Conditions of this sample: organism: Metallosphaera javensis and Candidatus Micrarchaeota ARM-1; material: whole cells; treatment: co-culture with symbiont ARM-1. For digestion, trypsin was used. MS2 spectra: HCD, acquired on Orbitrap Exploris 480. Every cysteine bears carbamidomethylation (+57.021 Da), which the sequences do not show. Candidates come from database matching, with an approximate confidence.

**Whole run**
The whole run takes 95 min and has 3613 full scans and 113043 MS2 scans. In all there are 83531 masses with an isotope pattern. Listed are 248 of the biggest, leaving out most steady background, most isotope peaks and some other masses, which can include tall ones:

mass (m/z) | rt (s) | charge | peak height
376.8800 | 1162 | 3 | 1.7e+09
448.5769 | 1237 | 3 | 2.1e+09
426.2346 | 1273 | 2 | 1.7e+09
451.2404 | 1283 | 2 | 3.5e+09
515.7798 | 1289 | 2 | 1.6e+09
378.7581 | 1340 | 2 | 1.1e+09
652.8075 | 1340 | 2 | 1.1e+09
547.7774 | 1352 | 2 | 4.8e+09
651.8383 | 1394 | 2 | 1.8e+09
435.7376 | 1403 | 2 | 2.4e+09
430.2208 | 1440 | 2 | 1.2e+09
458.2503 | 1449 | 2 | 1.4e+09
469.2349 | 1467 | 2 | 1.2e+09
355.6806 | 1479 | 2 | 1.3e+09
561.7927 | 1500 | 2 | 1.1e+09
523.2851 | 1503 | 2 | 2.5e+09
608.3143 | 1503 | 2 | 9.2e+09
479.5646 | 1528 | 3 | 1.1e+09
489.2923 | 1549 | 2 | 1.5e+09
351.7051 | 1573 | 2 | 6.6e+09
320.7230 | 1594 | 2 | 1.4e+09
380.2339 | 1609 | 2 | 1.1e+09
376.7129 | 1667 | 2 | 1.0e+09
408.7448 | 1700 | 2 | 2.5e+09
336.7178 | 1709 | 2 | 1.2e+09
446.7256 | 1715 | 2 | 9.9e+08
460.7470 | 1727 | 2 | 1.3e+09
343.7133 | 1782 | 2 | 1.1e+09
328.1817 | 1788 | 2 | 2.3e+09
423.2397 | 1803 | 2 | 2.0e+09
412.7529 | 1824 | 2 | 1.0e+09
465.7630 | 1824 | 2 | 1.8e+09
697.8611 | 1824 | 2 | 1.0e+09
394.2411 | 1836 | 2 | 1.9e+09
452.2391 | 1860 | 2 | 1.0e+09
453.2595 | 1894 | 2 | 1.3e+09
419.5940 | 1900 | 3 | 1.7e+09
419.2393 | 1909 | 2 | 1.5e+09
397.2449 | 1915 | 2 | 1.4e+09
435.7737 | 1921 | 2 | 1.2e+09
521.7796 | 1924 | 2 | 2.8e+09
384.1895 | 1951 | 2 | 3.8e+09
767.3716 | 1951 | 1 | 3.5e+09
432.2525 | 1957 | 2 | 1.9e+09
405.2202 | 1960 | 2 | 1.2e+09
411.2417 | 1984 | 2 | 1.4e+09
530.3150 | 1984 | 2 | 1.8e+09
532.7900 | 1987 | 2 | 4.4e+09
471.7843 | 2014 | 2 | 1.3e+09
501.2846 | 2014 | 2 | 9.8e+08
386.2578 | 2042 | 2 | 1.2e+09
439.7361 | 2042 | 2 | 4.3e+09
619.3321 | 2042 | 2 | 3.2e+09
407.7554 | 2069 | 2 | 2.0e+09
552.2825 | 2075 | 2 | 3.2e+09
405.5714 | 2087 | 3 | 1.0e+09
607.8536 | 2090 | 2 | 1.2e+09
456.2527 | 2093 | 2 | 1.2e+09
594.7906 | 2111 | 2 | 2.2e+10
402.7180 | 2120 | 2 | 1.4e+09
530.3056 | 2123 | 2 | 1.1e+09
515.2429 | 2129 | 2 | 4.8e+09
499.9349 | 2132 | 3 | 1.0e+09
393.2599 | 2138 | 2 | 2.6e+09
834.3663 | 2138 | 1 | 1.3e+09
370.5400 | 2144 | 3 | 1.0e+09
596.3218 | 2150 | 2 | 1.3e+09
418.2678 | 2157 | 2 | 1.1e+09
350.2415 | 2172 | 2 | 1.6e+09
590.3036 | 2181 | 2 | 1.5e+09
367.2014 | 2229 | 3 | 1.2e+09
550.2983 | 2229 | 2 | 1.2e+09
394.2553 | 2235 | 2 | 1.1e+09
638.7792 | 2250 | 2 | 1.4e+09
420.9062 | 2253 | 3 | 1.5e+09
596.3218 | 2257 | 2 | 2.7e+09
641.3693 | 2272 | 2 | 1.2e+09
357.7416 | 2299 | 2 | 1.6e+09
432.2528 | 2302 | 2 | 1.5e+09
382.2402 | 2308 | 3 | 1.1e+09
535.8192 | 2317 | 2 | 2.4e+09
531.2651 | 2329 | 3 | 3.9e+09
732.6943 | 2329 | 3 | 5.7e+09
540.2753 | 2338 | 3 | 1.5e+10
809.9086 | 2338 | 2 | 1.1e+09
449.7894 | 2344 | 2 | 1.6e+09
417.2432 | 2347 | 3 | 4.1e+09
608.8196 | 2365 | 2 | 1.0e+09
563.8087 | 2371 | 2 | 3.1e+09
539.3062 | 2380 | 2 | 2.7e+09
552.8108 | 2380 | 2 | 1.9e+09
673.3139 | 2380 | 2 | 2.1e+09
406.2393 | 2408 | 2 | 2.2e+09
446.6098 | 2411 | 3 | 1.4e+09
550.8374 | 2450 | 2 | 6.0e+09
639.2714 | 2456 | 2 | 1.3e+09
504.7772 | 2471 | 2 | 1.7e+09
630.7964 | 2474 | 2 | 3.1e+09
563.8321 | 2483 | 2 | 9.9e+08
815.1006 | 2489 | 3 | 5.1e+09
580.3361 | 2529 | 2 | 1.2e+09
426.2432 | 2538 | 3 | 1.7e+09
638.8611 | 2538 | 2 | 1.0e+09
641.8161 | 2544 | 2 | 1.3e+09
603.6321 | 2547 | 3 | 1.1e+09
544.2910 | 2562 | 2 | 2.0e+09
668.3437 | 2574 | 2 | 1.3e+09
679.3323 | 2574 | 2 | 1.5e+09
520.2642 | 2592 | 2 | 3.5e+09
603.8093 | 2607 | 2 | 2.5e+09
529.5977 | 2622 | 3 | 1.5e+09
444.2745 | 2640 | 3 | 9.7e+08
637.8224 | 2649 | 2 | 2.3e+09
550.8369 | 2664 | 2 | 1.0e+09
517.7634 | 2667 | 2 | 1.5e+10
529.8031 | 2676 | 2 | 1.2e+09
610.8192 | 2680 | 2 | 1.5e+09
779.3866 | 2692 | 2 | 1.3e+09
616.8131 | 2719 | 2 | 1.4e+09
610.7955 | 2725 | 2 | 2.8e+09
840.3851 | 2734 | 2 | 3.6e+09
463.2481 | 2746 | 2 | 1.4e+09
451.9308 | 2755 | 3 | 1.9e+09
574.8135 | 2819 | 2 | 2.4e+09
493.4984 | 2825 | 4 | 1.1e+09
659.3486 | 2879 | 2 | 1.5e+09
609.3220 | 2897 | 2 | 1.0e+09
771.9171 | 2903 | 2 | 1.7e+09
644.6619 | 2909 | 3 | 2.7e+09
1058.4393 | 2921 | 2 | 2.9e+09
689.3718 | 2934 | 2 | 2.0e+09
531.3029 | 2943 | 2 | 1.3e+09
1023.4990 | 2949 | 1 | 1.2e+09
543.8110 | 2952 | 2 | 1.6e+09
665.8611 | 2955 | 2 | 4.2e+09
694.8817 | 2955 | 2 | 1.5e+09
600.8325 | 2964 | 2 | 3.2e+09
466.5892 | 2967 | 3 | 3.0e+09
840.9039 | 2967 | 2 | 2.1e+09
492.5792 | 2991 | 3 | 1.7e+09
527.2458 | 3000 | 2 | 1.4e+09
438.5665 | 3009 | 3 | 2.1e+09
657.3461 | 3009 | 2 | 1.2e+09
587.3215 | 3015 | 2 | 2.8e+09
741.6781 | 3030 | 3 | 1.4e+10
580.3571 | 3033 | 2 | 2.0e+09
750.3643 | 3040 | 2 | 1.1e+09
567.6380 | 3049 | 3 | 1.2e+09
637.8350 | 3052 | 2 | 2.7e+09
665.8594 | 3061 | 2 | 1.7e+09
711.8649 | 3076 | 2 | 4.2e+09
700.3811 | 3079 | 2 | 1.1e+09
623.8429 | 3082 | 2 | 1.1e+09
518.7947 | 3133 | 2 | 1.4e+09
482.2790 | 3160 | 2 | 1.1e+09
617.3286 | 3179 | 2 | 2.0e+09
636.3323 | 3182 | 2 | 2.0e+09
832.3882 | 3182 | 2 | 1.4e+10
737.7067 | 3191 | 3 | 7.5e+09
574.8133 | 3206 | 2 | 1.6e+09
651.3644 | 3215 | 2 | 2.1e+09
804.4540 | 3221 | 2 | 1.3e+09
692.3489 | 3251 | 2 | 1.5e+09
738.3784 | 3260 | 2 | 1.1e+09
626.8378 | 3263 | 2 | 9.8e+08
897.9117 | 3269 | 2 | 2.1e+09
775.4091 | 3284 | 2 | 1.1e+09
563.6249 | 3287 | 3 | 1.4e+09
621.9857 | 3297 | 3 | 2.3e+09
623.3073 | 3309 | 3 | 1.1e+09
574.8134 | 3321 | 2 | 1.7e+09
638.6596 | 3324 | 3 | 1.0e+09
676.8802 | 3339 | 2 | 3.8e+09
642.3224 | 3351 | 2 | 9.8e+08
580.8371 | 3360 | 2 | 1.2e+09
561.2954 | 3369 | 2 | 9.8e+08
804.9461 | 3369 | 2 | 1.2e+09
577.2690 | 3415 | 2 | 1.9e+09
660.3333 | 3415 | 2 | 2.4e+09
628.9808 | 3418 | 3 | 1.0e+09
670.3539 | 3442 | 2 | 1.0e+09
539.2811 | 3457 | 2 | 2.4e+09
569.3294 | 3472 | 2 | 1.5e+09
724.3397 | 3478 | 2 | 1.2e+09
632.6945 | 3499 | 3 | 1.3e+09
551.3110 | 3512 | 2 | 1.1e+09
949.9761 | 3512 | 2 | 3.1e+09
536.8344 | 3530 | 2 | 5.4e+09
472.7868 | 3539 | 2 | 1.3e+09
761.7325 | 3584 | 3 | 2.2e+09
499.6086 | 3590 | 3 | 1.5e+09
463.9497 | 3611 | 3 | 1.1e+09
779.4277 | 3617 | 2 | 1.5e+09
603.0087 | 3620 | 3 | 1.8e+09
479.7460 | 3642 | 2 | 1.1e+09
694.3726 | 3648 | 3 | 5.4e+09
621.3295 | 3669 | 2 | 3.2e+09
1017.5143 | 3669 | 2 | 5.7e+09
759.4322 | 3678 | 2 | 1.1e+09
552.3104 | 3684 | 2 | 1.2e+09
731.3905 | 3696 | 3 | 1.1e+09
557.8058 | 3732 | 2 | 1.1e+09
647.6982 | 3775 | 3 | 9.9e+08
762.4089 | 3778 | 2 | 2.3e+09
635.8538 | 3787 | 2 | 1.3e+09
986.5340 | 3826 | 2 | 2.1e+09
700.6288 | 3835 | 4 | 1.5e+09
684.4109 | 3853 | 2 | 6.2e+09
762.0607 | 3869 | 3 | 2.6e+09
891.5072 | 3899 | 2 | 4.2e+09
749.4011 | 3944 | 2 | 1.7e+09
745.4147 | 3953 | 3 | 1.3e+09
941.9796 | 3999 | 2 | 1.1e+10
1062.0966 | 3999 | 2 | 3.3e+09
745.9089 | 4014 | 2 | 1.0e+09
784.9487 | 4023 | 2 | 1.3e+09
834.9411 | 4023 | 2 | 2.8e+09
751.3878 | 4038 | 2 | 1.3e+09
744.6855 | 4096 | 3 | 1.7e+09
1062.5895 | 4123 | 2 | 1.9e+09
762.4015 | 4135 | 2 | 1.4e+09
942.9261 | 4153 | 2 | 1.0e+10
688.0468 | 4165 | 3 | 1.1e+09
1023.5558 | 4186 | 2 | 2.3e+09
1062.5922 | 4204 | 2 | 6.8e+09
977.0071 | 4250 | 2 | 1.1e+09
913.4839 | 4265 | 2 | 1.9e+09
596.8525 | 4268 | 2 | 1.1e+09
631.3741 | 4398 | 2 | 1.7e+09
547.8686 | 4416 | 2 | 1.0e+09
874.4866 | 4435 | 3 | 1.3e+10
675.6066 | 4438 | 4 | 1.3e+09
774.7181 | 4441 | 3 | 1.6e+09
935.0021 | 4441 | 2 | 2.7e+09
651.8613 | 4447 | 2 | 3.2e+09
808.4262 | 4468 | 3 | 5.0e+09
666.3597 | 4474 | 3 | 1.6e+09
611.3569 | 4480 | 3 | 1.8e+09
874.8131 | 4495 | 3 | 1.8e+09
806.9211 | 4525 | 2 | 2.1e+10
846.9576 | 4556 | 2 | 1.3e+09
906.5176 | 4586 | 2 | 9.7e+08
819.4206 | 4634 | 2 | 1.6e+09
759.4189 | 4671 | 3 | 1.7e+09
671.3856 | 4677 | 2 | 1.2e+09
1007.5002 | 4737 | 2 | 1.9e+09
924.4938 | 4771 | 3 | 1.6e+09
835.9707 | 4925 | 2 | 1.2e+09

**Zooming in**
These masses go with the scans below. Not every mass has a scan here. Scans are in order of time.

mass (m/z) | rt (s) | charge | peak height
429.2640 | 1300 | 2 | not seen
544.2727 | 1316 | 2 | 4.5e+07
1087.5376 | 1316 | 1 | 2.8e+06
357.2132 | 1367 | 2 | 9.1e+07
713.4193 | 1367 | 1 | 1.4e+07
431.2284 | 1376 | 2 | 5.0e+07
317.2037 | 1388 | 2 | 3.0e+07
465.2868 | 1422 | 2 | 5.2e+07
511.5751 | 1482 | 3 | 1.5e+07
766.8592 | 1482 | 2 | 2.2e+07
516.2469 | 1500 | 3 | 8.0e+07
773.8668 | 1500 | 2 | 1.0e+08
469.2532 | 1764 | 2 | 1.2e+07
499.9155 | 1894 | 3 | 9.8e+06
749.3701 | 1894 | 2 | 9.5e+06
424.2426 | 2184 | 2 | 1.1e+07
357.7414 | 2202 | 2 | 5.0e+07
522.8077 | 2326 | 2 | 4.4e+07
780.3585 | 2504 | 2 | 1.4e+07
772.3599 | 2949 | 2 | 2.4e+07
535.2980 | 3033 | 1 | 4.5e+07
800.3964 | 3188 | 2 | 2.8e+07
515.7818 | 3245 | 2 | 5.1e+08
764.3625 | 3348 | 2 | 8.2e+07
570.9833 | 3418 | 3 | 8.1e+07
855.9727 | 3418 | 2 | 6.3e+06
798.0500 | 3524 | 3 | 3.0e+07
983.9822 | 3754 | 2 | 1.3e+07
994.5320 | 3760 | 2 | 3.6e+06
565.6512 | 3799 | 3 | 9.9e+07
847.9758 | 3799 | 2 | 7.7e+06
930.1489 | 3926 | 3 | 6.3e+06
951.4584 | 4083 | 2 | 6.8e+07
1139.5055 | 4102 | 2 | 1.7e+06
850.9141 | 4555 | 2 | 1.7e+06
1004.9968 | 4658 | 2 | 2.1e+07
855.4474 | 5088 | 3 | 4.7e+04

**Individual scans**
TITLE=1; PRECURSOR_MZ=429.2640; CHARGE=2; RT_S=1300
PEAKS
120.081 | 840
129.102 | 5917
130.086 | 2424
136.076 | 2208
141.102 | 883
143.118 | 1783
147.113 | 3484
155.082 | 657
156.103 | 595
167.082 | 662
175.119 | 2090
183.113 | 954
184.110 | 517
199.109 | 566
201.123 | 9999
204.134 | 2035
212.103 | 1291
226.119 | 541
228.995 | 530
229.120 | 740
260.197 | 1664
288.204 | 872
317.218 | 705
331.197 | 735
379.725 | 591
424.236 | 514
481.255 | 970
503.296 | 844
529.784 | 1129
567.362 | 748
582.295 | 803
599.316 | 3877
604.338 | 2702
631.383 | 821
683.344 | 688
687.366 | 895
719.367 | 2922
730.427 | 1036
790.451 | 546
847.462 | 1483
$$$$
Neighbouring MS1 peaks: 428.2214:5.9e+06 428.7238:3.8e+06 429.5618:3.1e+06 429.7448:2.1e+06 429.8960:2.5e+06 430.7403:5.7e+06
Suggested sequence: no reliable match

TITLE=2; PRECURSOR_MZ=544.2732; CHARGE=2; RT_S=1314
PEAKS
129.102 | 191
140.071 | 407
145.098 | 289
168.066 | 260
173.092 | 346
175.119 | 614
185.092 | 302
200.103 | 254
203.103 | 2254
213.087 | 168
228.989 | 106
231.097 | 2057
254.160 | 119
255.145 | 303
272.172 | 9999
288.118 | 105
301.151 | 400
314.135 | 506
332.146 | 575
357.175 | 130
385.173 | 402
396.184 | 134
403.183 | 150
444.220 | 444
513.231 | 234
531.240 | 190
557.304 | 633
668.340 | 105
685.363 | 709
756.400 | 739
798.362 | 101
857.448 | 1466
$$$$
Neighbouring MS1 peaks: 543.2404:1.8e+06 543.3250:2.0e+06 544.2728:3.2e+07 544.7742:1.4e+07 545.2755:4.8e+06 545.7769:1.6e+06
Suggested sequence: TETAQIGDPR [confident, 99%]
Matched peaks: int. TA-CO at 145.098, int. TA at 173.092, y1 at 175.119, int. AQ at 200.103, a2 at 203.103, b2-H2O at 213.087, b2 at 231.097, y2-H2O at 254.160, y2-NH3 at 255.145, y2 at 272.172, int. TAQ at 301.151, b3-H2O at 314.135, b3 at 332.146, b4-H2O at 385.173, b4 at 403.183, y4 at 444.220, b5-H2O at 513.231, b5 at 531.240, y5 at 557.304, y6-NH3 at 668.340, y6 at 685.363, y7 at 756.400, b8-H2O at 798.362, y8 at 857.448

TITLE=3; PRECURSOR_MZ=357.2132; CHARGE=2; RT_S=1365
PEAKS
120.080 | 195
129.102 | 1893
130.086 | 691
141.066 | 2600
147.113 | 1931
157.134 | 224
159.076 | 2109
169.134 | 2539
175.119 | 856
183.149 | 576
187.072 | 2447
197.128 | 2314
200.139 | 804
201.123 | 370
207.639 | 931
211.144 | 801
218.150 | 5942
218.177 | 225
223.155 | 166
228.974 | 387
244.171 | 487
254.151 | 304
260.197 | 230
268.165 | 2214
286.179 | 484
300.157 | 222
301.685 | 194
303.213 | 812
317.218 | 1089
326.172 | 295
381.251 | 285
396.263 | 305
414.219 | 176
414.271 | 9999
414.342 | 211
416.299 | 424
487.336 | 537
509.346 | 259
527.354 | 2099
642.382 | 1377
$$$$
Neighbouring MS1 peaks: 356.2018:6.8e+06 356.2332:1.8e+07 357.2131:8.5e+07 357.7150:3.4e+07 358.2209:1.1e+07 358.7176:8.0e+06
Suggested sequence: ADIPVAK [probable, 95%]
Matched peaks: y1-H2O at 129.102, y1-NH3 at 130.086, y1 at 147.113, a2 at 159.076, int. PV-CO at 169.134, int. IP-CO at 183.149, b2 at 187.072, int. PV at 197.128, y2-H2O at 200.139, y2-NH3 at 201.123, y4++ at 207.639, int. IP at 211.144, y2 at 218.150, int. PVA at 268.165, b3 at 300.157, y3 at 317.218, int. DIP at 326.172, int. IPVA at 381.251, y4-H2O at 396.263, y4 at 414.271, y5 at 527.354, y6 at 642.382

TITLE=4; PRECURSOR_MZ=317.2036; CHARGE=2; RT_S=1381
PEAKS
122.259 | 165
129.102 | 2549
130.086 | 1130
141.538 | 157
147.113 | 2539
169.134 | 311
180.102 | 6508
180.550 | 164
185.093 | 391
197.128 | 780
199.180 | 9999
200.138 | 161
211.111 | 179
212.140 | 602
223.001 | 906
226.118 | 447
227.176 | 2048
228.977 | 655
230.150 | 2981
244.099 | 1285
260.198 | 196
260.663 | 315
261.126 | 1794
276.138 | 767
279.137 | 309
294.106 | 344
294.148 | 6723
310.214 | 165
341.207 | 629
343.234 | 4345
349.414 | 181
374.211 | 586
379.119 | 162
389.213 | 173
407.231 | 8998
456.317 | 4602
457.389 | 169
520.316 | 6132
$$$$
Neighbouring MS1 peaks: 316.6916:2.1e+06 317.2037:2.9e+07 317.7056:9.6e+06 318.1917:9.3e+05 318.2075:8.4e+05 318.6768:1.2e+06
Suggested sequence: no reliable match

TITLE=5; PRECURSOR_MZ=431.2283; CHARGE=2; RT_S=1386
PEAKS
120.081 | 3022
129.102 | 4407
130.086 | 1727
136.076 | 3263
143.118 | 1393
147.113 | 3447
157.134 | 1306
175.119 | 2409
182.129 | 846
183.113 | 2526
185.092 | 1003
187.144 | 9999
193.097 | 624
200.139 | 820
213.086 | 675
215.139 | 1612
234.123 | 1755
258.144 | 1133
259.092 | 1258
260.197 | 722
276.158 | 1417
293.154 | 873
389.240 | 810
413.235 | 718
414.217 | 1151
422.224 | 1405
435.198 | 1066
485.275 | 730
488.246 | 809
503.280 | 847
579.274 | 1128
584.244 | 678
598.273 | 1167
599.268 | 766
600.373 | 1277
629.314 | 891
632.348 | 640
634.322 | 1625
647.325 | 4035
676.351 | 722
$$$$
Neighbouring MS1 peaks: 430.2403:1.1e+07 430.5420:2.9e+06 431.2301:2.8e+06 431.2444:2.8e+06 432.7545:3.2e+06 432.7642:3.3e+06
Suggested sequence: QVMENLK [likely, 80%] or something else [unlikely, 20%]
Matched peaks: y1-H2O at 129.102, y1-NH3 at 130.086, y1 at 147.113, a2 at 200.139, y2 at 260.197, precursor-H2O++ at 422.224, y4-H2O at 485.275, y4 at 503.280, b5-H2O at 584.244, y5 at 634.322

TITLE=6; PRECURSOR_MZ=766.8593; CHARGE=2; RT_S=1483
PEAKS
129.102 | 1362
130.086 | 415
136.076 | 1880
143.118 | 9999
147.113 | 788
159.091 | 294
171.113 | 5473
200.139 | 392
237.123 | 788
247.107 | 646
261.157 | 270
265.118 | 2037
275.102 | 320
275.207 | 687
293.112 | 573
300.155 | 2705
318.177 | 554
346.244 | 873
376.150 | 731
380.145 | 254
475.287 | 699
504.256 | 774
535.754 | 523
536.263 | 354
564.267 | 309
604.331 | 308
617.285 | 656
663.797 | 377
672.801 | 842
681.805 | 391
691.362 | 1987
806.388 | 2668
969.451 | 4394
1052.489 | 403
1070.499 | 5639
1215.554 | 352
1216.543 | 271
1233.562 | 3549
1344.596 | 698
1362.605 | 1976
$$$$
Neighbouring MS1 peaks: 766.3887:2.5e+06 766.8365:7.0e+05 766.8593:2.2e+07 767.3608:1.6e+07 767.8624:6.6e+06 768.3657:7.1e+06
Suggested sequence: GIEYTYDSEEAKK [confident, 99%]
Matched peaks: y1-H2O at 129.102, y1-NH3 at 130.086, Imm-Y at 136.076, a2 at 143.118, y1 at 147.113, b2 at 171.113, int. AK at 200.139, int. YT-CO at 237.123, int. YT-H2O at 247.107, int. YT at 265.118, int. EY-H2O at 275.102, y2 at 275.207, int. EY at 293.112, b3 at 300.155, y3 at 346.244, int. TYD at 380.145, y4 at 475.287, y9++ at 535.754, b5 at 564.267, y5 at 604.331, y10++ at 617.285, y11-H2O++ at 672.801, y11++ at 681.805, y6 at 691.362, y7 at 806.388, y8 at 969.451, y9-H2O at 1052.489, y9 at 1070.499, y10-H2O at 1215.554, y10-NH3 at 1216.543, y10 at 1233.562, y11-H2O at 1344.596, y11 at 1362.605

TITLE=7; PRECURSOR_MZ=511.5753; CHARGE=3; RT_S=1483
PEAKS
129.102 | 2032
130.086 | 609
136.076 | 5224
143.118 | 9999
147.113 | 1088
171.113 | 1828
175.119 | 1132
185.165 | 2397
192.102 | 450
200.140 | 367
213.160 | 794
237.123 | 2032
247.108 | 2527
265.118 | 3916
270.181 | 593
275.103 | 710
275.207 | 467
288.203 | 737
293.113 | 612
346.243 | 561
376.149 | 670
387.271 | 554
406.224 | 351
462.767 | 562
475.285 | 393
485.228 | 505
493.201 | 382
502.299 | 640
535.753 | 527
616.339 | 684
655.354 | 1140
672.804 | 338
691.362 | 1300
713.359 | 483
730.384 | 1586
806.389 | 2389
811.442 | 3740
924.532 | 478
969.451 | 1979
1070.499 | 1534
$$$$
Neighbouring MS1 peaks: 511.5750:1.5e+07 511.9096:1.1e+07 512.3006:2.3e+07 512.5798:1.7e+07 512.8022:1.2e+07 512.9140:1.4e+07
Same neutral mass as scan 6, at another charge and at about the same time. Recurring here: scan 6's y2, y3, y4, y6, y7, y8, y9 and y9++.
Suggested sequence: GIEYTYDSEEAKK [confident, 99%]
Matched peaks: y1-H2O at 129.102, y1-NH3 at 130.086, Imm-Y at 136.076, a2 at 143.118, y1 at 147.113, b2 at 171.113, int. AK at 200.140, int. YT-CO at 237.123, int. YT-H2O at 247.108, int. YT at 265.118, int. EY-H2O at 275.103, y2 at 275.207, int. EY at 293.113, y3 at 346.243, y4 at 475.285, y8++ at 485.228, y9++ at 535.753, y11-H2O++ at 672.804, y6 at 691.362, y7 at 806.389, y8 at 969.451, y9 at 1070.499

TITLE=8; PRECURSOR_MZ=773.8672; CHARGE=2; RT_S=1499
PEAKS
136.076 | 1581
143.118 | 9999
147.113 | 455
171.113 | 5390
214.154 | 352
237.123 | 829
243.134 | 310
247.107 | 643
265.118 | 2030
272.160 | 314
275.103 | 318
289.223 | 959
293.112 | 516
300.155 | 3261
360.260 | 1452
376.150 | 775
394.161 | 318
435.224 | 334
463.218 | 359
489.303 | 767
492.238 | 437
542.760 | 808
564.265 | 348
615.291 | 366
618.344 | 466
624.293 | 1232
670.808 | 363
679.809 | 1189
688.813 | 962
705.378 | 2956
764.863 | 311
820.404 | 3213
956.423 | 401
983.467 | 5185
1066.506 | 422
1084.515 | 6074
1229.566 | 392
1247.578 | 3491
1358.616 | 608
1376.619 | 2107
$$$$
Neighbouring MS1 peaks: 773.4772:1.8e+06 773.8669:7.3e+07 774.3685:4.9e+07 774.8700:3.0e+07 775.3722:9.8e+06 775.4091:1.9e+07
Relative to scan 7, this peptide measures about 14.02 Da heavier. Shared peaks include that scan's b2 and y1. Moved by the same mass: scan 7's y2 to 289.223, y3 to 360.260, y4 to 489.303, y6 to 705.378, y7 to 820.404.
Suggested sequence: GIEYTYDSEEAK[+14.0157]K [probable, 85%] or GIEYTYDSEEAKK[+14.0157] [unlikely, 5%]
The site of the modification is ambiguous.
Matched peaks (first sequence): Imm-Y at 136.076, a2 at 143.118, y1 at 147.113, b2 at 171.113, int. AK[+14.0157] at 214.154, int. YT-CO at 237.123, int. IE at 243.134, int. YT-H2O at 247.107, int. YT at 265.118, a3 at 272.160, int. EY-H2O at 275.103, y2 at 289.223, int. EY at 293.112, b3 at 300.155, y3 at 360.260, int. EYT-H2O at 376.150, int. EYT at 394.161, a4 at 435.224, b4 at 463.218, y4 at 489.303, y8++ at 492.238, y9++ at 542.760, b5 at 564.265, y10-H2O++ at 615.291, y5 at 618.344, y10++ at 624.293, y11-H2O++ at 679.809, y11++ at 688.813, y6 at 705.378, precursor-H2O++ at 764.863, y7 at 820.404, y8 at 983.467, y9-H2O at 1066.506, y9 at 1084.515, y10-H2O at 1229.566, y10 at 1247.578, y11-H2O at 1358.616, y11 at 1376.619

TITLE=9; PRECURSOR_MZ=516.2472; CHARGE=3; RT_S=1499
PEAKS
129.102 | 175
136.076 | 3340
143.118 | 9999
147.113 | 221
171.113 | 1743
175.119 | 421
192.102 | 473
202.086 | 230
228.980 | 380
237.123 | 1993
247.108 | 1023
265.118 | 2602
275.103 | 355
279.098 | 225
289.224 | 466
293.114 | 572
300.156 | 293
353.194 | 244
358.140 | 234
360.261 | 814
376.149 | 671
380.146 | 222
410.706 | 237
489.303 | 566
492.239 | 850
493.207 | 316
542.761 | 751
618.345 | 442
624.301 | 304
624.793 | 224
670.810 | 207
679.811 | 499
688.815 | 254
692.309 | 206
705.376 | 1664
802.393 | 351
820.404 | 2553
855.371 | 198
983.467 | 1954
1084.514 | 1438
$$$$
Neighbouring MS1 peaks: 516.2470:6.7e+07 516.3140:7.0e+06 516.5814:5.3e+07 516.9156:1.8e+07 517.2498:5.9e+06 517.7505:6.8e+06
The same neutral mass as scan 8, at another charge and at about the same time. The peaks in common include that scan's y5, y6, y7, y8, y8++, y9, y9++ and y11++.
Suggested sequence: GIEYTYDSEEAK[+14.0157]K [probable, 85%] or something else [unlikely, 15%]
Matched peaks: y1-H2O at 129.102, Imm-Y at 136.076, a2 at 143.118, y1 at 147.113, b2 at 171.113, int. YT-CO at 237.123, int. YT-H2O at 247.108, int. YT at 265.118, int. EY-H2O at 275.103, int. YD at 279.098, y2 at 289.224, int. EY at 293.114, b3 at 300.156, y6++ at 353.194, y3 at 360.261, int. TYD at 380.146, y7++ at 410.706, y4 at 489.303, y8++ at 492.239, y9++ at 542.761, y5 at 618.345, y11-H2O++ at 679.811, y11++ at 688.815, b12-NH3++ at 692.309, y6 at 705.376, y7-H2O at 802.393, y7 at 820.404, y8 at 983.467, y9 at 1084.514

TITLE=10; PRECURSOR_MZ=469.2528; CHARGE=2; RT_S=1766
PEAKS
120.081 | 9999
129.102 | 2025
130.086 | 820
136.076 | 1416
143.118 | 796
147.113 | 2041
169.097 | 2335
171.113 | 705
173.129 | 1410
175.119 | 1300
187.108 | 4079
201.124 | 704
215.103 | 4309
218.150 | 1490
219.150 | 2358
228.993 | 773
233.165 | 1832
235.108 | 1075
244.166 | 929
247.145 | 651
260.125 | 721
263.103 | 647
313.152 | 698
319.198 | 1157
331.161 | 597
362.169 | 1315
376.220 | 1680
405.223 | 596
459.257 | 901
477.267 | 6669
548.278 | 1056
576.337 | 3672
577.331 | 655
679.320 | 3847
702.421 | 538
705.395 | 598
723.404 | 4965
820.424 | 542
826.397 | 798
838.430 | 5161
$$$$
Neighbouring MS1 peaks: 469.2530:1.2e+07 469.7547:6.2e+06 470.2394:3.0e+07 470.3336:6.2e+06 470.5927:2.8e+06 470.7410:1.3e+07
Suggested sequence: VDFVTGTAK [confident, 99%]
Matched peaks: Imm-F at 120.081, y1-H2O at 129.102, y1-NH3 at 130.086, y1 at 147.113, a2 at 187.108, y2-NH3 at 201.124, b2 at 215.103, y2 at 218.150, int. FV-CO at 219.150, int. DF-CO at 235.108, int. FV at 247.145, int. TGT at 260.125, int. DF at 263.103, y3 at 319.198, int. TGTA at 331.161, b3 at 362.169, y4 at 376.220, y5-H2O at 459.257, y5 at 477.267, y6 at 576.337, y7-H2O at 705.395, y7 at 723.404, y8-H2O at 820.424, y8 at 838.430

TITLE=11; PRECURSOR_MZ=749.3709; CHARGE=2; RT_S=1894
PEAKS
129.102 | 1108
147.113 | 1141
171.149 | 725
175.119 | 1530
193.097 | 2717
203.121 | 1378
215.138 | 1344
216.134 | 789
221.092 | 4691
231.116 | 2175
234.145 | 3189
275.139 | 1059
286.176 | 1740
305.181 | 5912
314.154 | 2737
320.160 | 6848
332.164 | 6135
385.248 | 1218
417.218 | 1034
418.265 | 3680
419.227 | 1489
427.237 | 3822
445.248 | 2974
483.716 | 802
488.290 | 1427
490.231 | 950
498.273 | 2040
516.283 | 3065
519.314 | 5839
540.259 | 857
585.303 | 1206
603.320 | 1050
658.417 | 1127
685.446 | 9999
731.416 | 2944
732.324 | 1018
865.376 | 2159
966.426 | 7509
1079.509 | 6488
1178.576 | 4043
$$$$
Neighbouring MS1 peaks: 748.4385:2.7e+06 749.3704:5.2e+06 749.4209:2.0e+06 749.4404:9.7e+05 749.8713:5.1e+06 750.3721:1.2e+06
Suggested sequence: GYVVITDSSHYTR [confident, 99%]
Matched peaks: y1 at 175.119, a2 at 193.097, b2 at 221.092, b3 at 320.160, b4 at 419.227, y8++ at 483.716, y9++ at 540.259, y7 at 865.376, y8 at 966.426, y9 at 1079.509, y10 at 1178.576

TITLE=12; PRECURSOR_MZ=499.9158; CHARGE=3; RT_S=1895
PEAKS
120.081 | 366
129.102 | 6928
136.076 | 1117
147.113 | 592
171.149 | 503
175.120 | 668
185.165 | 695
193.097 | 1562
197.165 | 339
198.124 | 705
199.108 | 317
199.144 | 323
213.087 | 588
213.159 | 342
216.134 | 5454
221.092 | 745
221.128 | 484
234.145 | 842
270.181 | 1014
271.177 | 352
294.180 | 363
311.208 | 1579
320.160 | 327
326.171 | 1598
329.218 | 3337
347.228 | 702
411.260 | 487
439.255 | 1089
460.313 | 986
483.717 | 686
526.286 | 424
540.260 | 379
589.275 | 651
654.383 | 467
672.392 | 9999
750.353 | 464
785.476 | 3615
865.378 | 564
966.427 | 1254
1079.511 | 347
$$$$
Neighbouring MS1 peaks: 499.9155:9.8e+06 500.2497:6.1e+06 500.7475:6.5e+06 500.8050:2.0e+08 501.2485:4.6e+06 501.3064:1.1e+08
Same neutral mass as scan 11, at another charge and at about the same time. The peaks in common include that scan's b2, b3, y1, y7, y8, y8++, y9 and y9++.
Suggested sequence: GYVVITDSSHYTR [confident, 99%]
Matched peaks: Imm-Y at 136.076, y1 at 175.120, a2 at 193.097, b2 at 221.092, b3 at 320.160, y8++ at 483.717, y9++ at 540.260, y6 at 750.353, y7 at 865.378, y8 at 966.427, y9 at 1079.511

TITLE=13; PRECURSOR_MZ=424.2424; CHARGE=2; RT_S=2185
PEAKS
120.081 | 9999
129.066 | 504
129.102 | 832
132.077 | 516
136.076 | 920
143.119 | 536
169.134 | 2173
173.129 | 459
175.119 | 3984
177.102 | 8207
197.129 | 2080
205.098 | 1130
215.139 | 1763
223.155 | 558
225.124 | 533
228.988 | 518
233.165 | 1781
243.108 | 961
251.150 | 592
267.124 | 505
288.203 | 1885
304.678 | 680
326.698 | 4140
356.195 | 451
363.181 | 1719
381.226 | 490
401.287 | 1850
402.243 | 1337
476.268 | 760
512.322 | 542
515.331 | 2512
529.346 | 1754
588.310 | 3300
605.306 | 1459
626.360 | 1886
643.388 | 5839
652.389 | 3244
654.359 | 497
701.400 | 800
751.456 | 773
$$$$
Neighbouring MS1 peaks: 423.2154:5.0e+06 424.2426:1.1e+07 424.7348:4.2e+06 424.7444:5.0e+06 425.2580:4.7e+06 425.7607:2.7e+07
Suggested sequence: GFNQLLR [confident, 98%]
Matched peaks: Imm-F at 120.081, y1 at 175.119, a2 at 177.102, b2 at 205.098, int. NQ at 243.108, y2 at 288.203, int. NQL at 356.195, y3 at 401.287, y4-NH3 at 512.322, y4 at 529.346, y5-NH3 at 626.360, y5 at 643.388

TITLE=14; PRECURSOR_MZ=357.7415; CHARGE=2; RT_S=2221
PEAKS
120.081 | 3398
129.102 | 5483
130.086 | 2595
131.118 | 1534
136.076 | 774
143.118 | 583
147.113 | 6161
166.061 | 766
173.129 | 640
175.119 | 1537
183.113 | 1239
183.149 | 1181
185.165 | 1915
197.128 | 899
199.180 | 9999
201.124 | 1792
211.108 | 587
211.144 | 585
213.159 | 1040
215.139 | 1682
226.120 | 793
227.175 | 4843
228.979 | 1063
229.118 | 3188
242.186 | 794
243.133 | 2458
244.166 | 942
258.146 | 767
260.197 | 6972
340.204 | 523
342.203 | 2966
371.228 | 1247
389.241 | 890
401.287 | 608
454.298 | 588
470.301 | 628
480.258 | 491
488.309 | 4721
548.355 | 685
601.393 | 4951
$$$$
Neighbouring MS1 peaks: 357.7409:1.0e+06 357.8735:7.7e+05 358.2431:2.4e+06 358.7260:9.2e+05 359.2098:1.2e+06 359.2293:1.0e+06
Suggested sequence: no confident match

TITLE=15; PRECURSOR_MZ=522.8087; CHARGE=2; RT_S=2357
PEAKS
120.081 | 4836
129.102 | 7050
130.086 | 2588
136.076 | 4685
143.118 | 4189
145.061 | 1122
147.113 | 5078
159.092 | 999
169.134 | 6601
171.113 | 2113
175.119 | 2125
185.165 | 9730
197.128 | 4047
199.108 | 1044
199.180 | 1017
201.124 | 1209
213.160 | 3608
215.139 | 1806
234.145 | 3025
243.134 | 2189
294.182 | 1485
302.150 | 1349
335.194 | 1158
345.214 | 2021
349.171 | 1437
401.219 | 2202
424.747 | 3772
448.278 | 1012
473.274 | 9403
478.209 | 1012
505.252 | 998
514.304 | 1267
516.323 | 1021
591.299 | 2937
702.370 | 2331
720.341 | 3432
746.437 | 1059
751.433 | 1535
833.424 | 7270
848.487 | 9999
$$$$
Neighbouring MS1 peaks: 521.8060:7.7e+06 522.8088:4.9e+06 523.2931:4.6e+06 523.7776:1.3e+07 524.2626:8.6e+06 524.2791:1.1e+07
Suggested sequence: VPPGFVITSK [confident, 99%]
Matched peaks: Imm-F at 120.081, y1-H2O at 129.102, y1-NH3 at 130.086, y1 at 147.113, a2 at 169.134, int. VI-CO at 185.165, b2 at 197.128, int. VI at 213.160, int. IT at 215.139, y2 at 234.145, b3 at 294.182, int. PGF at 302.150, y3 at 335.194, int. PGFV at 401.219, y8++ at 424.747, y4 at 448.278, y9++ at 473.274, int. PGFVI at 514.304, y7 at 751.433, y8 at 848.487

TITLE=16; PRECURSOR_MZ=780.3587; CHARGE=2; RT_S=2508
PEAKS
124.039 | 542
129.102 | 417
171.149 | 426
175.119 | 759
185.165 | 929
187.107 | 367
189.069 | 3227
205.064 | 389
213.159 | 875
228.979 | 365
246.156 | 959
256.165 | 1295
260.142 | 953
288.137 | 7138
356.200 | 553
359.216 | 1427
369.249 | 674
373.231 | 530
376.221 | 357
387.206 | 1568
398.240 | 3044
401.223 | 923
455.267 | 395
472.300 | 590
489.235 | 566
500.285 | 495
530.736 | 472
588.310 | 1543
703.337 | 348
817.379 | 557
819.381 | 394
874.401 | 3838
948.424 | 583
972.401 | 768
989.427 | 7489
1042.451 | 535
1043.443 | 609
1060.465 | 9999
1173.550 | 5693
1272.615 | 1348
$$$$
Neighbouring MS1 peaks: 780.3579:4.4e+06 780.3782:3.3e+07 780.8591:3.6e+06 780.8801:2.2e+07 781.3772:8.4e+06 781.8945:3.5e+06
Suggested sequence: GM[+15.9949]ENEYIM[+15.9949]AASLAK [possible, 60%] or something else [possible, 40%]
Matched peaks: y1-H2O at 129.102, b2 at 205.064

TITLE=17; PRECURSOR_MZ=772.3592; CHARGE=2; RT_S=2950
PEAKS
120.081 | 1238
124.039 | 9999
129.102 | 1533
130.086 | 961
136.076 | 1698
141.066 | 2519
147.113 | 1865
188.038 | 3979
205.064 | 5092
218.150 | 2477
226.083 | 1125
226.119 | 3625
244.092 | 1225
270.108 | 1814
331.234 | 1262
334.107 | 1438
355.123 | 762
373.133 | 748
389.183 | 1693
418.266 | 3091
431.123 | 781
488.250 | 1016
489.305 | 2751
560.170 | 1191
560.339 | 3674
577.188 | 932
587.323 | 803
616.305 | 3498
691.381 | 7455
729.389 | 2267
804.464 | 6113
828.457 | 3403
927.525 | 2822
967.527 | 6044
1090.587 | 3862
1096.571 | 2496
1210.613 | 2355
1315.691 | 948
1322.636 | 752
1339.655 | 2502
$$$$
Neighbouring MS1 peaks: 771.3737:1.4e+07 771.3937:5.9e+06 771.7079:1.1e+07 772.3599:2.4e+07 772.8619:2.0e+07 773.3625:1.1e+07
Suggested sequence: GM[+15.9949]ENEYIMAASLAK [confident, 99%]
Matched peaks: y1-H2O at 129.102, y1-NH3 at 130.086, Imm-Y at 136.076, b2-CH4SO at 141.066, y1 at 147.113, b2 at 205.064, y2 at 218.150, int. EN-H2O at 226.083, int. EN at 244.092, b3-CH4SO at 270.108, y3 at 331.234, b3 at 334.107, int. ENE-H2O at 355.123, int. ENE at 373.133, y4 at 418.266, b4-NH3 at 431.123, y5 at 489.305, b5-NH3 at 560.170, y6 at 560.339, b5 at 577.188, y7 at 691.381, y8 at 804.464, y9 at 967.527, y10 at 1096.571, y11 at 1210.613, y12-NH3 at 1322.636, y12 at 1339.655

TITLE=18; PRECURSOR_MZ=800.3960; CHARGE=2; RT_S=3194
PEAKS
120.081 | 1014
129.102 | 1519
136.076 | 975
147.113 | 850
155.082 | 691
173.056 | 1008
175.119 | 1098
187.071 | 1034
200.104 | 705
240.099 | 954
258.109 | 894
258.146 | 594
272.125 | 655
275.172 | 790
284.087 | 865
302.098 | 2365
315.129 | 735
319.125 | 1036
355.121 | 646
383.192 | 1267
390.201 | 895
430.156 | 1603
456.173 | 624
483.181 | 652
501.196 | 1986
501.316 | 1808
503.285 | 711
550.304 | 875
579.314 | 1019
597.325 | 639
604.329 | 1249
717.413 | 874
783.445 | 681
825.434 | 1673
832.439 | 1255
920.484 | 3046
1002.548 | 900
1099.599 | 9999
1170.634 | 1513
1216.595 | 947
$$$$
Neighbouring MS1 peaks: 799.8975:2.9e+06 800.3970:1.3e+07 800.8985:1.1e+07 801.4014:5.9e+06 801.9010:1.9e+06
Suggested sequence: DGEQAPGIDLTIDQK [confident, 99%]
Matched peaks: y1-H2O at 129.102, y1 at 147.113, int. PG at 155.082, b2 at 173.056, int. GE at 187.071, int. QA at 200.104, int. EQ-H2O at 240.099, int. EQ at 258.109, y2-NH3 at 258.146, y2 at 275.172, b3-H2O at 284.087, b3 at 302.098, int. GEQ at 315.129, int. PGID at 383.192, y3 at 390.201, b4 at 430.156, b5-H2O at 483.181, b5 at 501.196, y4 at 503.285, y10++ at 550.304, int. PGIDLT at 597.325, y5 at 604.329, y6 at 717.413, y7 at 832.439, y9 at 1002.548, y10 at 1099.599, y11 at 1170.634

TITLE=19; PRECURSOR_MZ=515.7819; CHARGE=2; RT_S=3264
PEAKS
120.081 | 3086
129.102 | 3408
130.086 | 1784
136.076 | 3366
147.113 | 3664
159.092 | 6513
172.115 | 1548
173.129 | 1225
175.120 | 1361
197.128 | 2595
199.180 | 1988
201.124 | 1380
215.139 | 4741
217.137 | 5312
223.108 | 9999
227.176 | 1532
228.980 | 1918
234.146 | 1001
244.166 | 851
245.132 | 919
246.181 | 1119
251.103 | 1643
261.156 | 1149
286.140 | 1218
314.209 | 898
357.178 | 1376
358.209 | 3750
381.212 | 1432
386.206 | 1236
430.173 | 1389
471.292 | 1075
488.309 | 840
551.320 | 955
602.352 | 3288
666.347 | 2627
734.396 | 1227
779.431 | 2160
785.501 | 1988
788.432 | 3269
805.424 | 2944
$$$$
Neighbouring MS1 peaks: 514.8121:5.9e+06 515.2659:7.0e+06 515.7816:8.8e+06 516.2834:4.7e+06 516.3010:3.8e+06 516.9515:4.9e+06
Suggested sequence: unidentified

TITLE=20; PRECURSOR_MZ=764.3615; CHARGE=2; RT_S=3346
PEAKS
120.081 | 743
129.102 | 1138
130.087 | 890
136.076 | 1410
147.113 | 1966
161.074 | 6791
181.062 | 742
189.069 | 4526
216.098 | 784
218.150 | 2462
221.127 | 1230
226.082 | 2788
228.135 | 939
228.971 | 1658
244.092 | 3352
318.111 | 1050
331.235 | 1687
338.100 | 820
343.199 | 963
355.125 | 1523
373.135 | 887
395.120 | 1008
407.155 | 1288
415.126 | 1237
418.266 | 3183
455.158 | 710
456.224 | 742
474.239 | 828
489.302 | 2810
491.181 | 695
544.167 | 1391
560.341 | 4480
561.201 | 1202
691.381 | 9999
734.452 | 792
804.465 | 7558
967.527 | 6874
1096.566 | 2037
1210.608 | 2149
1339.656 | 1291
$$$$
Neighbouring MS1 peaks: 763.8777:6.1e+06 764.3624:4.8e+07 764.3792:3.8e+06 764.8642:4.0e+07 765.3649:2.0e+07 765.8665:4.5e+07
Compared with scan 17, the neutral mass is about 16.00 Da lighter. The peaks in common include scan 17's y5, y6, y7, y8, y9, y10, y11 and y12. Moved by the same mass: scan 17's b2 to 189.069, b3 to 318.111, b5 to 561.201.
Suggested sequence: GMENEYIMAASLAK [confident, 99%]
Matched peaks: y1-H2O at 129.102, y1-NH3 at 130.087, Imm-Y at 136.076, y1 at 147.113, a2 at 161.074, b2 at 189.069, int. EN-CO at 216.098, y2 at 218.150, int. EN-H2O at 226.082, int. EN at 244.092, b3 at 318.111, y3 at 331.235, int. AASL at 343.199, int. ENE-H2O at 355.125, int. ENE at 373.135, int. NEY at 407.155, b4-NH3 at 415.126, y4 at 418.266, y5 at 489.302, b5-NH3 at 544.167, y6 at 560.341, b5 at 561.201, y7 at 691.381, y8 at 804.465, y9 at 967.527, y10 at 1096.566, y11 at 1210.608, y12 at 1339.656

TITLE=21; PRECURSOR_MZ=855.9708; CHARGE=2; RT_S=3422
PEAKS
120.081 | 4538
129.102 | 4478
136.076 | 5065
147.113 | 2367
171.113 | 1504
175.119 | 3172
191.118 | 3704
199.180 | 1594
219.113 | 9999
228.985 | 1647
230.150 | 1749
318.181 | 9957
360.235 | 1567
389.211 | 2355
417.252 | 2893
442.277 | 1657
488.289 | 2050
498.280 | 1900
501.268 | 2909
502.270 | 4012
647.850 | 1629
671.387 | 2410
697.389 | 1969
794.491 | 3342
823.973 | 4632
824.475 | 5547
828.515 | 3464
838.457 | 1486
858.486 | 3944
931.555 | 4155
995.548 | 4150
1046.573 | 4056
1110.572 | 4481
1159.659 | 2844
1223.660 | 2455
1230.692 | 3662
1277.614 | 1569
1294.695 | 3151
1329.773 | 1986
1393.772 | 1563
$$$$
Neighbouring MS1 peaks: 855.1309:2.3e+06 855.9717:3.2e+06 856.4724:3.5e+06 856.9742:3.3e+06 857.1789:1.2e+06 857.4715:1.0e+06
Suggested sequence: AFVVALDHGLVM[+15.9949]GPLR [confident, 99%]
Matched peaks: Imm-F at 120.081, int. VA at 171.113, y1 at 175.119, a2 at 191.118, b2 at 219.113, b3 at 318.181, b4 at 417.252, y4 at 442.277, b5 at 488.289, y9++ at 498.280, y12++ at 647.850, y13++ at 697.389, y8-CH4SO at 794.491, precursor-CH4SO++ at 823.973, precursor-CH4SO++ M+1 at 824.475, y8 at 858.486, y9 at 995.548, y10-CH4SO at 1046.573, y10 at 1110.572, y11-CH4SO at 1159.659, y11 at 1223.660, y12-CH4SO at 1230.692, y12 at 1294.695, y13-CH4SO at 1329.773, y13 at 1393.772

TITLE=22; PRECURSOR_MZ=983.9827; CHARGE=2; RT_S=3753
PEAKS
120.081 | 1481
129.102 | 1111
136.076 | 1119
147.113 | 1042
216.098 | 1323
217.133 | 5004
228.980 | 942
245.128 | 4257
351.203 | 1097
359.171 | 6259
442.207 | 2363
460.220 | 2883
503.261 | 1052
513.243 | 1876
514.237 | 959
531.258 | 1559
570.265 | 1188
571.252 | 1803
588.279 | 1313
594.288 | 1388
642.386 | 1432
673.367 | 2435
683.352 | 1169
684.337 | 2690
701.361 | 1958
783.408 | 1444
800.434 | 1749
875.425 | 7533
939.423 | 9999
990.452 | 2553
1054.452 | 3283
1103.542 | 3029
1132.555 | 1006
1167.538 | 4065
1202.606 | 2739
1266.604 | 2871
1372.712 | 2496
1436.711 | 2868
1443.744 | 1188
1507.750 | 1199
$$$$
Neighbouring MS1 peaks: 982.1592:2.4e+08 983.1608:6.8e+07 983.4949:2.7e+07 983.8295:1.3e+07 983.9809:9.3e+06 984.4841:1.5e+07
Suggested sequence: PFNTAGLVIDPTM[+15.9949]NEGFK [probable, 95%] or PFNTAGLVIDP[+15.9949]TMNEGFK [unlikely, 5%]
The site of the modification is ambiguous.
Matched peaks (first sequence): Imm-F at 120.081, y1-H2O at 129.102, y1 at 147.113, int. NT at 216.098, a2 at 217.133, b2 at 245.128, y3 at 351.203, b3 at 359.171, b4-H2O at 442.207, b4 at 460.220, a5 at 503.261, b5-H2O at 513.243, b5 at 531.258, b6-H2O at 570.265, b6-NH3 at 571.252, b6 at 588.279, y5 at 594.288, a7 at 673.367, b7-H2O at 683.352, b7-NH3 at 684.337, b7 at 701.361, b8-NH3 at 783.408, b8 at 800.434, y8-CH4SO at 875.425, y8 at 939.423, y9-CH4SO at 990.452, y9 at 1054.452, y10-CH4SO at 1103.542, y10 at 1167.538, y11-CH4SO at 1202.606, y11 at 1266.604, y13-CH4SO at 1372.712, y13 at 1436.711, y14-CH4SO at 1443.744, y14 at 1507.750

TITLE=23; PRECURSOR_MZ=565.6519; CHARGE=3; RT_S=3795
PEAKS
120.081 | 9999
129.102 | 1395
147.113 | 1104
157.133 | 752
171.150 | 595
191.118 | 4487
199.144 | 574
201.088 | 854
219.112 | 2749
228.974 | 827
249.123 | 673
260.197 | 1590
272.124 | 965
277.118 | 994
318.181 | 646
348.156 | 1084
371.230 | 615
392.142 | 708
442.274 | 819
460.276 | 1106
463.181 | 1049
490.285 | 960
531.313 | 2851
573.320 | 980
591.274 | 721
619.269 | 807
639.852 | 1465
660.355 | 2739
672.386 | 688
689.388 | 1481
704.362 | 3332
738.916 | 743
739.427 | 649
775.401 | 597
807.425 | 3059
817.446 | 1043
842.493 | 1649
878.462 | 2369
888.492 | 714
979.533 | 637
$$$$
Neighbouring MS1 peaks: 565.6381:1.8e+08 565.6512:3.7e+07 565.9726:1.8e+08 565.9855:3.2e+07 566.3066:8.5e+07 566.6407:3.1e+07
Compared with scan 21, this peptide measures about 15.99 Da lighter. Shared peaks include that scan's b2, b3 and y4. Shifted by that mass, divided by the ion's charge: scan 21's y8 to 842.493, y9++ to 490.285, y12++ to 639.852, y13++ to 689.388.
Suggested sequence: AFVVALDHGLVMGPLR [confident, 99%]
Matched peaks: Imm-F at 120.081, int. VV-CO at 171.150, a2 at 191.118, int. VV at 199.144, b2 at 219.112, b3 at 318.181, y4 at 442.274, y9++ at 490.285, y5 at 573.320, y12++ at 639.852, y6 at 672.386, y13++ at 689.388, y14++ at 738.916, y8 at 842.493
Probable second peptide in the scan: LKDFEAIAFEAAELK/3 at m/z 565.64, with y1 at 147.113, y2 at 260.197, y4 at 460.276, y5 at 531.313, y6 at 660.355, b6 at 704.362, y7 at 807.425, b7 at 817.446, y8 at 878.462

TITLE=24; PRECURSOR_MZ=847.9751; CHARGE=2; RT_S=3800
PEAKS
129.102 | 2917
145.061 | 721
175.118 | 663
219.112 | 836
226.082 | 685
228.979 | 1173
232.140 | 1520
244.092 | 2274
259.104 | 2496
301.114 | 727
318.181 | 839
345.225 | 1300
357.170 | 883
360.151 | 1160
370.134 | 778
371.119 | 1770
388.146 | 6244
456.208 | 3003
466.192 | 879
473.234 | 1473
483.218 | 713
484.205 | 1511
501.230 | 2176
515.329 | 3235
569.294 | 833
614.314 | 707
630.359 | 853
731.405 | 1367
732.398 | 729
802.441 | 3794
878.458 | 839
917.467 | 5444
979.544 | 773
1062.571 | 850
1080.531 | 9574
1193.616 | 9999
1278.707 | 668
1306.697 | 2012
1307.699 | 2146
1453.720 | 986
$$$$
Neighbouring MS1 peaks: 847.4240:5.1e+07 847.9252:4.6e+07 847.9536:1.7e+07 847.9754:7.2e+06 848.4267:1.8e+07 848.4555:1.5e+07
Against scan 21, this peptide measures about 15.99 Da lighter. Recurring here: scan 21's b2, b3 and y1. Moved by the same mass: scan 21's y9 to 979.544, y12 to 1278.707.
Suggested sequence: AFVVALDHGLVMGPLR [probable, 90%]
Matched peaks: y1 at 175.118, b2 at 219.112, b3 at 318.181, y9 at 979.544, y12 at 1278.707

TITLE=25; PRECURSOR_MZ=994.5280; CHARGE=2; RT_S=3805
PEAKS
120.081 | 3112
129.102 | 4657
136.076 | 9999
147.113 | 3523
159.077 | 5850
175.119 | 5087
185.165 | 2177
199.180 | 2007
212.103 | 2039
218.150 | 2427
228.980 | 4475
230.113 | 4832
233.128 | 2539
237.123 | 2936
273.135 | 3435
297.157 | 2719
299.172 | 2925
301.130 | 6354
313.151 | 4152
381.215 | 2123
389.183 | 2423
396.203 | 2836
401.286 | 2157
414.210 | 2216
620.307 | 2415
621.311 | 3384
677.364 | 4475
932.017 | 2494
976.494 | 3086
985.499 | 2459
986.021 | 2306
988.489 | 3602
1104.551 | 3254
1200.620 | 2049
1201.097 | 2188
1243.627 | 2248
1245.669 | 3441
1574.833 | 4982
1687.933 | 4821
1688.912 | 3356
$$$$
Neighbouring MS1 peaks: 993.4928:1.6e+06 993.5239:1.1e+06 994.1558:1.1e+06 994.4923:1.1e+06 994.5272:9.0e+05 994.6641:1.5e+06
Suggested sequence: HYISELSSNVIVQSIE[+14.0157]R [unlikely, 35%] or something else [likely, 65%]
Matched peaks: Imm-Y at 136.076, y1 at 175.119, a2 at 273.135, b2 at 301.130, b3-H2O at 396.203, b3 at 414.210, precursor-NH3++ at 986.021, b11 at 1243.627, y11 at 1245.669, y14 at 1574.833, y15 at 1687.933

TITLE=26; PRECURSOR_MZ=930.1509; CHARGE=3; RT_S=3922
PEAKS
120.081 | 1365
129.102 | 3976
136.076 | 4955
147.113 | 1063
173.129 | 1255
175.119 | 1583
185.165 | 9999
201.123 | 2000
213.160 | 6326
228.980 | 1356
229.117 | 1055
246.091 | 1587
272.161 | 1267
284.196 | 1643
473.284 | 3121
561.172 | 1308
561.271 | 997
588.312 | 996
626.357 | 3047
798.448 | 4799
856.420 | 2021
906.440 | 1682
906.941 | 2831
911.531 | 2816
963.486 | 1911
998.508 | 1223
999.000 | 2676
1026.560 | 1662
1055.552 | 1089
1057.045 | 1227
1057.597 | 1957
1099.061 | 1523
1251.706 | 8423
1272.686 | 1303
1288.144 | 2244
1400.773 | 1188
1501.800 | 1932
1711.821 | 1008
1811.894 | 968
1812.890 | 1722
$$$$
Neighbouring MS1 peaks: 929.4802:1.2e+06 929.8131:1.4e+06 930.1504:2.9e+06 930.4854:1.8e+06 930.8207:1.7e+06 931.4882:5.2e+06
Suggested sequence: SLYAAAVLEGTGVHTINSTDVISVAGDK [possible, 60%] or something else [possible, 40%]
Matched peaks: y1-H2O at 129.102, Imm-Y at 136.076, y1 at 147.113, a2 at 173.129, b2 at 201.123, y21++ at 1057.045

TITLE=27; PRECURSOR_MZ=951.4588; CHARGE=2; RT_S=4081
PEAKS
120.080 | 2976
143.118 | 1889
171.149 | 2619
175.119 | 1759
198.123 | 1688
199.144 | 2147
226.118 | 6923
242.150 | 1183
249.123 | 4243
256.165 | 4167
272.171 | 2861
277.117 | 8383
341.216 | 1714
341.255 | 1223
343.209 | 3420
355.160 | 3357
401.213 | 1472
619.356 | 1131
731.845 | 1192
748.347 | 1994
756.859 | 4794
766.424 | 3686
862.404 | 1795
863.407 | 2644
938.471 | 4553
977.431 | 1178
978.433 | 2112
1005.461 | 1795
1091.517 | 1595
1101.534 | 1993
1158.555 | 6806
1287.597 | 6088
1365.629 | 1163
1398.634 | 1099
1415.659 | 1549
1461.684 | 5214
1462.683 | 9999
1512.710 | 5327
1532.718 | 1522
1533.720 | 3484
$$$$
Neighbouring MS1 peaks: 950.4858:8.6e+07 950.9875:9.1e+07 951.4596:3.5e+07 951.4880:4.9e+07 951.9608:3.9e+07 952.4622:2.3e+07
Suggested sequence: FELPQEGYGDFYIAPR [confident, 99%]
Matched peaks: Imm-F at 120.080, y1 at 175.119, int. PQ-CO at 198.123, int. PQ at 226.118, a2 at 249.123, y2 at 272.171, b2 at 277.117, y3 at 343.209, int. PQE at 355.160, y5 at 619.356, y13-NH3++ at 748.347, y13++ at 756.859, y6 at 766.424, y8 at 938.471, y9 at 1101.534, y10 at 1158.555, y11 at 1287.597, y12-NH3 at 1398.634, y12 at 1415.659, y13 at 1512.710

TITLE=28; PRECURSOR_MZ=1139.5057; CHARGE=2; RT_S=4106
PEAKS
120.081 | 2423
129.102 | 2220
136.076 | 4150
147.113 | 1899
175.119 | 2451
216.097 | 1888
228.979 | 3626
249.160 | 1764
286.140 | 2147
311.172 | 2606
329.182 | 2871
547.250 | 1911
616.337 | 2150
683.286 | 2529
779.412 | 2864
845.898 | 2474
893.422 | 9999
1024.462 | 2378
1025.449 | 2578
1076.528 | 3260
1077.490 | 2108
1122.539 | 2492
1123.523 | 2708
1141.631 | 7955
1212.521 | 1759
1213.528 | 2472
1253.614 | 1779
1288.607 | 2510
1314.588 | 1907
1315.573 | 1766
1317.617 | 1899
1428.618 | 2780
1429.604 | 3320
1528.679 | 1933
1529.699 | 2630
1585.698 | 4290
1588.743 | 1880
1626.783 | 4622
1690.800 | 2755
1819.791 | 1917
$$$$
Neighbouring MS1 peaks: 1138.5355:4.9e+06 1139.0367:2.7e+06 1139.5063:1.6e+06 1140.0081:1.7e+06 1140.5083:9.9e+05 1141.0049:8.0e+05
Suggested sequence: LSQMSFGVDTGMMPLGSCTMK [probable, 90%]
Matched peaks: Imm-F at 120.081, y1-H2O at 129.102, y1 at 147.113, b3-H2O at 311.172, b3 at 329.182, b5 at 547.250, y6 at 683.286, y8 at 893.422, y9 at 1024.462, y11 at 1212.521, y11 M+1 at 1213.528

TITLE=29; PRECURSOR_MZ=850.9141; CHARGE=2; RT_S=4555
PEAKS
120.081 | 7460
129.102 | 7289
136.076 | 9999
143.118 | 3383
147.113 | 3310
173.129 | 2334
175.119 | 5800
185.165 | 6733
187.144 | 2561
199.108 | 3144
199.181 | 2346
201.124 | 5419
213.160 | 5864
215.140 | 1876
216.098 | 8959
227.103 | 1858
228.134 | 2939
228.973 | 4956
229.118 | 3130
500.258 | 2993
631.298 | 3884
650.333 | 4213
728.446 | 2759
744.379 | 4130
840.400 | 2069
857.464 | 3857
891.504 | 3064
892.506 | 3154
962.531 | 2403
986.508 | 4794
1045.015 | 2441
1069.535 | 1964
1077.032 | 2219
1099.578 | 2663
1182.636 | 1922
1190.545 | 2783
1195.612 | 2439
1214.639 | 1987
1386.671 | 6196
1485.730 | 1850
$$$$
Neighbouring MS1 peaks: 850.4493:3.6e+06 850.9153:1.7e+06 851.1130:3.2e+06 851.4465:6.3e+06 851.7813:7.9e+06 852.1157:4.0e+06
Suggested sequence: TNVGDDLELIMSHTR [confident, 99%]
Matched peaks: y1 at 175.119, b2 at 216.098, y4 at 500.258, y5 at 631.298, y6 at 744.379, y7 at 857.464, y8 at 986.508, y12 at 1386.671, y13 at 1485.730

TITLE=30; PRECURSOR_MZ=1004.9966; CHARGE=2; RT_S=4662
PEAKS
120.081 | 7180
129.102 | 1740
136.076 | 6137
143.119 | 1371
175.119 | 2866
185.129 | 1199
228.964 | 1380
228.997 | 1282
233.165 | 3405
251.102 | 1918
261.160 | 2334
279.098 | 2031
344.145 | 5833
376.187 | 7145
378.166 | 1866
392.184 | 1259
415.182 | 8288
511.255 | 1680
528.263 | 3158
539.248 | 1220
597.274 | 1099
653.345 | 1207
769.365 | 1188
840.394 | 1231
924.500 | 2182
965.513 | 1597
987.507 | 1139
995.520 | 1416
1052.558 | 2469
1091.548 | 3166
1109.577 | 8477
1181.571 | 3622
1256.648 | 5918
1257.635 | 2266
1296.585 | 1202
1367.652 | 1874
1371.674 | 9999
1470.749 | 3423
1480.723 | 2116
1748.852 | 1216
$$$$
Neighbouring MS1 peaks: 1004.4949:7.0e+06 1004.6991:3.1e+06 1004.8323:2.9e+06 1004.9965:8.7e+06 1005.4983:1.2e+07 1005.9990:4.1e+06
Suggested sequence: FLDYVDFGGASALAMLYR [confident, 99%]
Matched peaks: Imm-F at 120.081, Imm-Y at 136.076, y1 at 175.119, int. AL at 185.129, a2 at 233.165, int. DY-CO at 251.102, b2 at 261.160, int. DY at 279.098, b3 at 376.187, int. DYV at 378.166, int. LDY at 392.184, a4 at 511.255, b4 at 539.248, y5 at 653.345, y8 at 924.500, y10 at 1052.558, y11 at 1109.577, y12 at 1256.648, y13 at 1371.674, y14 at 1470.749

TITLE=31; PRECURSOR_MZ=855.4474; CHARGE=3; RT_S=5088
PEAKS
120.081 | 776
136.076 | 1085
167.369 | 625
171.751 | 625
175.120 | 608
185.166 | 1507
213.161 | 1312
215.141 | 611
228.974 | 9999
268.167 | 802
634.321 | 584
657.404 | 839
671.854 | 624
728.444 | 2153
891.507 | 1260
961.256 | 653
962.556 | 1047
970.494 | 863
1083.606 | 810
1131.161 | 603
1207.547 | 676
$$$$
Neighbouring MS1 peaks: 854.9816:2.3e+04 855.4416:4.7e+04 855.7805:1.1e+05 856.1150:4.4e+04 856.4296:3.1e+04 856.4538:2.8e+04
Suggested sequence: no peptide assigned

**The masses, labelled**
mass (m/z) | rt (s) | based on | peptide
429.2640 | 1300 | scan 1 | not assigned
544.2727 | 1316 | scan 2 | TETAQIGDPR
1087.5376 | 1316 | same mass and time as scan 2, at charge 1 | TETAQIGDPR
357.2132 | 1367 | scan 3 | ADIPVAK
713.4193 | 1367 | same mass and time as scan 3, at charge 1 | ADIPVAK
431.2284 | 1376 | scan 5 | QVMENLK (uncertain)
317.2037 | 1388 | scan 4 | not assigned
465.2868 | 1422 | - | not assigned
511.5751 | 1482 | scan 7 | GIEYTYDSEEAKK
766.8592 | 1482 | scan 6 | GIEYTYDSEEAKK
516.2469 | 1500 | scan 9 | GIEYTYDSEEAK[+14.0157]K
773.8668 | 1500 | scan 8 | GIEYTYDSEEAK[+14.0157]K (site uncertain)
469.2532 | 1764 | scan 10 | VDFVTGTAK
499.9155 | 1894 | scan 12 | GYVVITDSSHYTR
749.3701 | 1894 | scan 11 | GYVVITDSSHYTR
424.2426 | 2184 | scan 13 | GFNQLLR
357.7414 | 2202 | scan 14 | not assigned
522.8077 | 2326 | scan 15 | VPPGFVITSK
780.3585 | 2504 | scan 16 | GM[+15.9949]ENEYIM[+15.9949]AASLAK (uncertain)
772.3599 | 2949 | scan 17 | GM[+15.9949]ENEYIMAASLAK
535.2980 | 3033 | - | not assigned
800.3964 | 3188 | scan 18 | DGEQAPGIDLTIDQK
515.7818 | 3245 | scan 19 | not assigned
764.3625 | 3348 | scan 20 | GMENEYIMAASLAK
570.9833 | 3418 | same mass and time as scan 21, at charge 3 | AFVVALDHGLVM[+15.9949]GPLR
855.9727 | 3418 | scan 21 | AFVVALDHGLVM[+15.9949]GPLR
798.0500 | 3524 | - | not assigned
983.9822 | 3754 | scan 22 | PFNTAGLVIDPTM[+15.9949]NEGFK (site uncertain)
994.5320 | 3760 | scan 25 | HYISELSSNVIVQSIE[+14.0157]R (only a guess)
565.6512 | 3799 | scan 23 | AFVVALDHGLVMGPLR
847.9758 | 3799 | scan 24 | AFVVALDHGLVMGPLR
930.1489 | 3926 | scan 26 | SLYAAAVLEGTGVHTINSTDVISVAGDK (uncertain)
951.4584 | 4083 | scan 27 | FELPQEGYGDFYIAPR
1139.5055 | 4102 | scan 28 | LSQMSFGVDTGMMPLGSCTMK
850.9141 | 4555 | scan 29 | TNVGDDLELIMSHTR
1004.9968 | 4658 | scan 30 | FLDYVDFGGASALAMLYR
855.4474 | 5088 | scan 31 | not assigned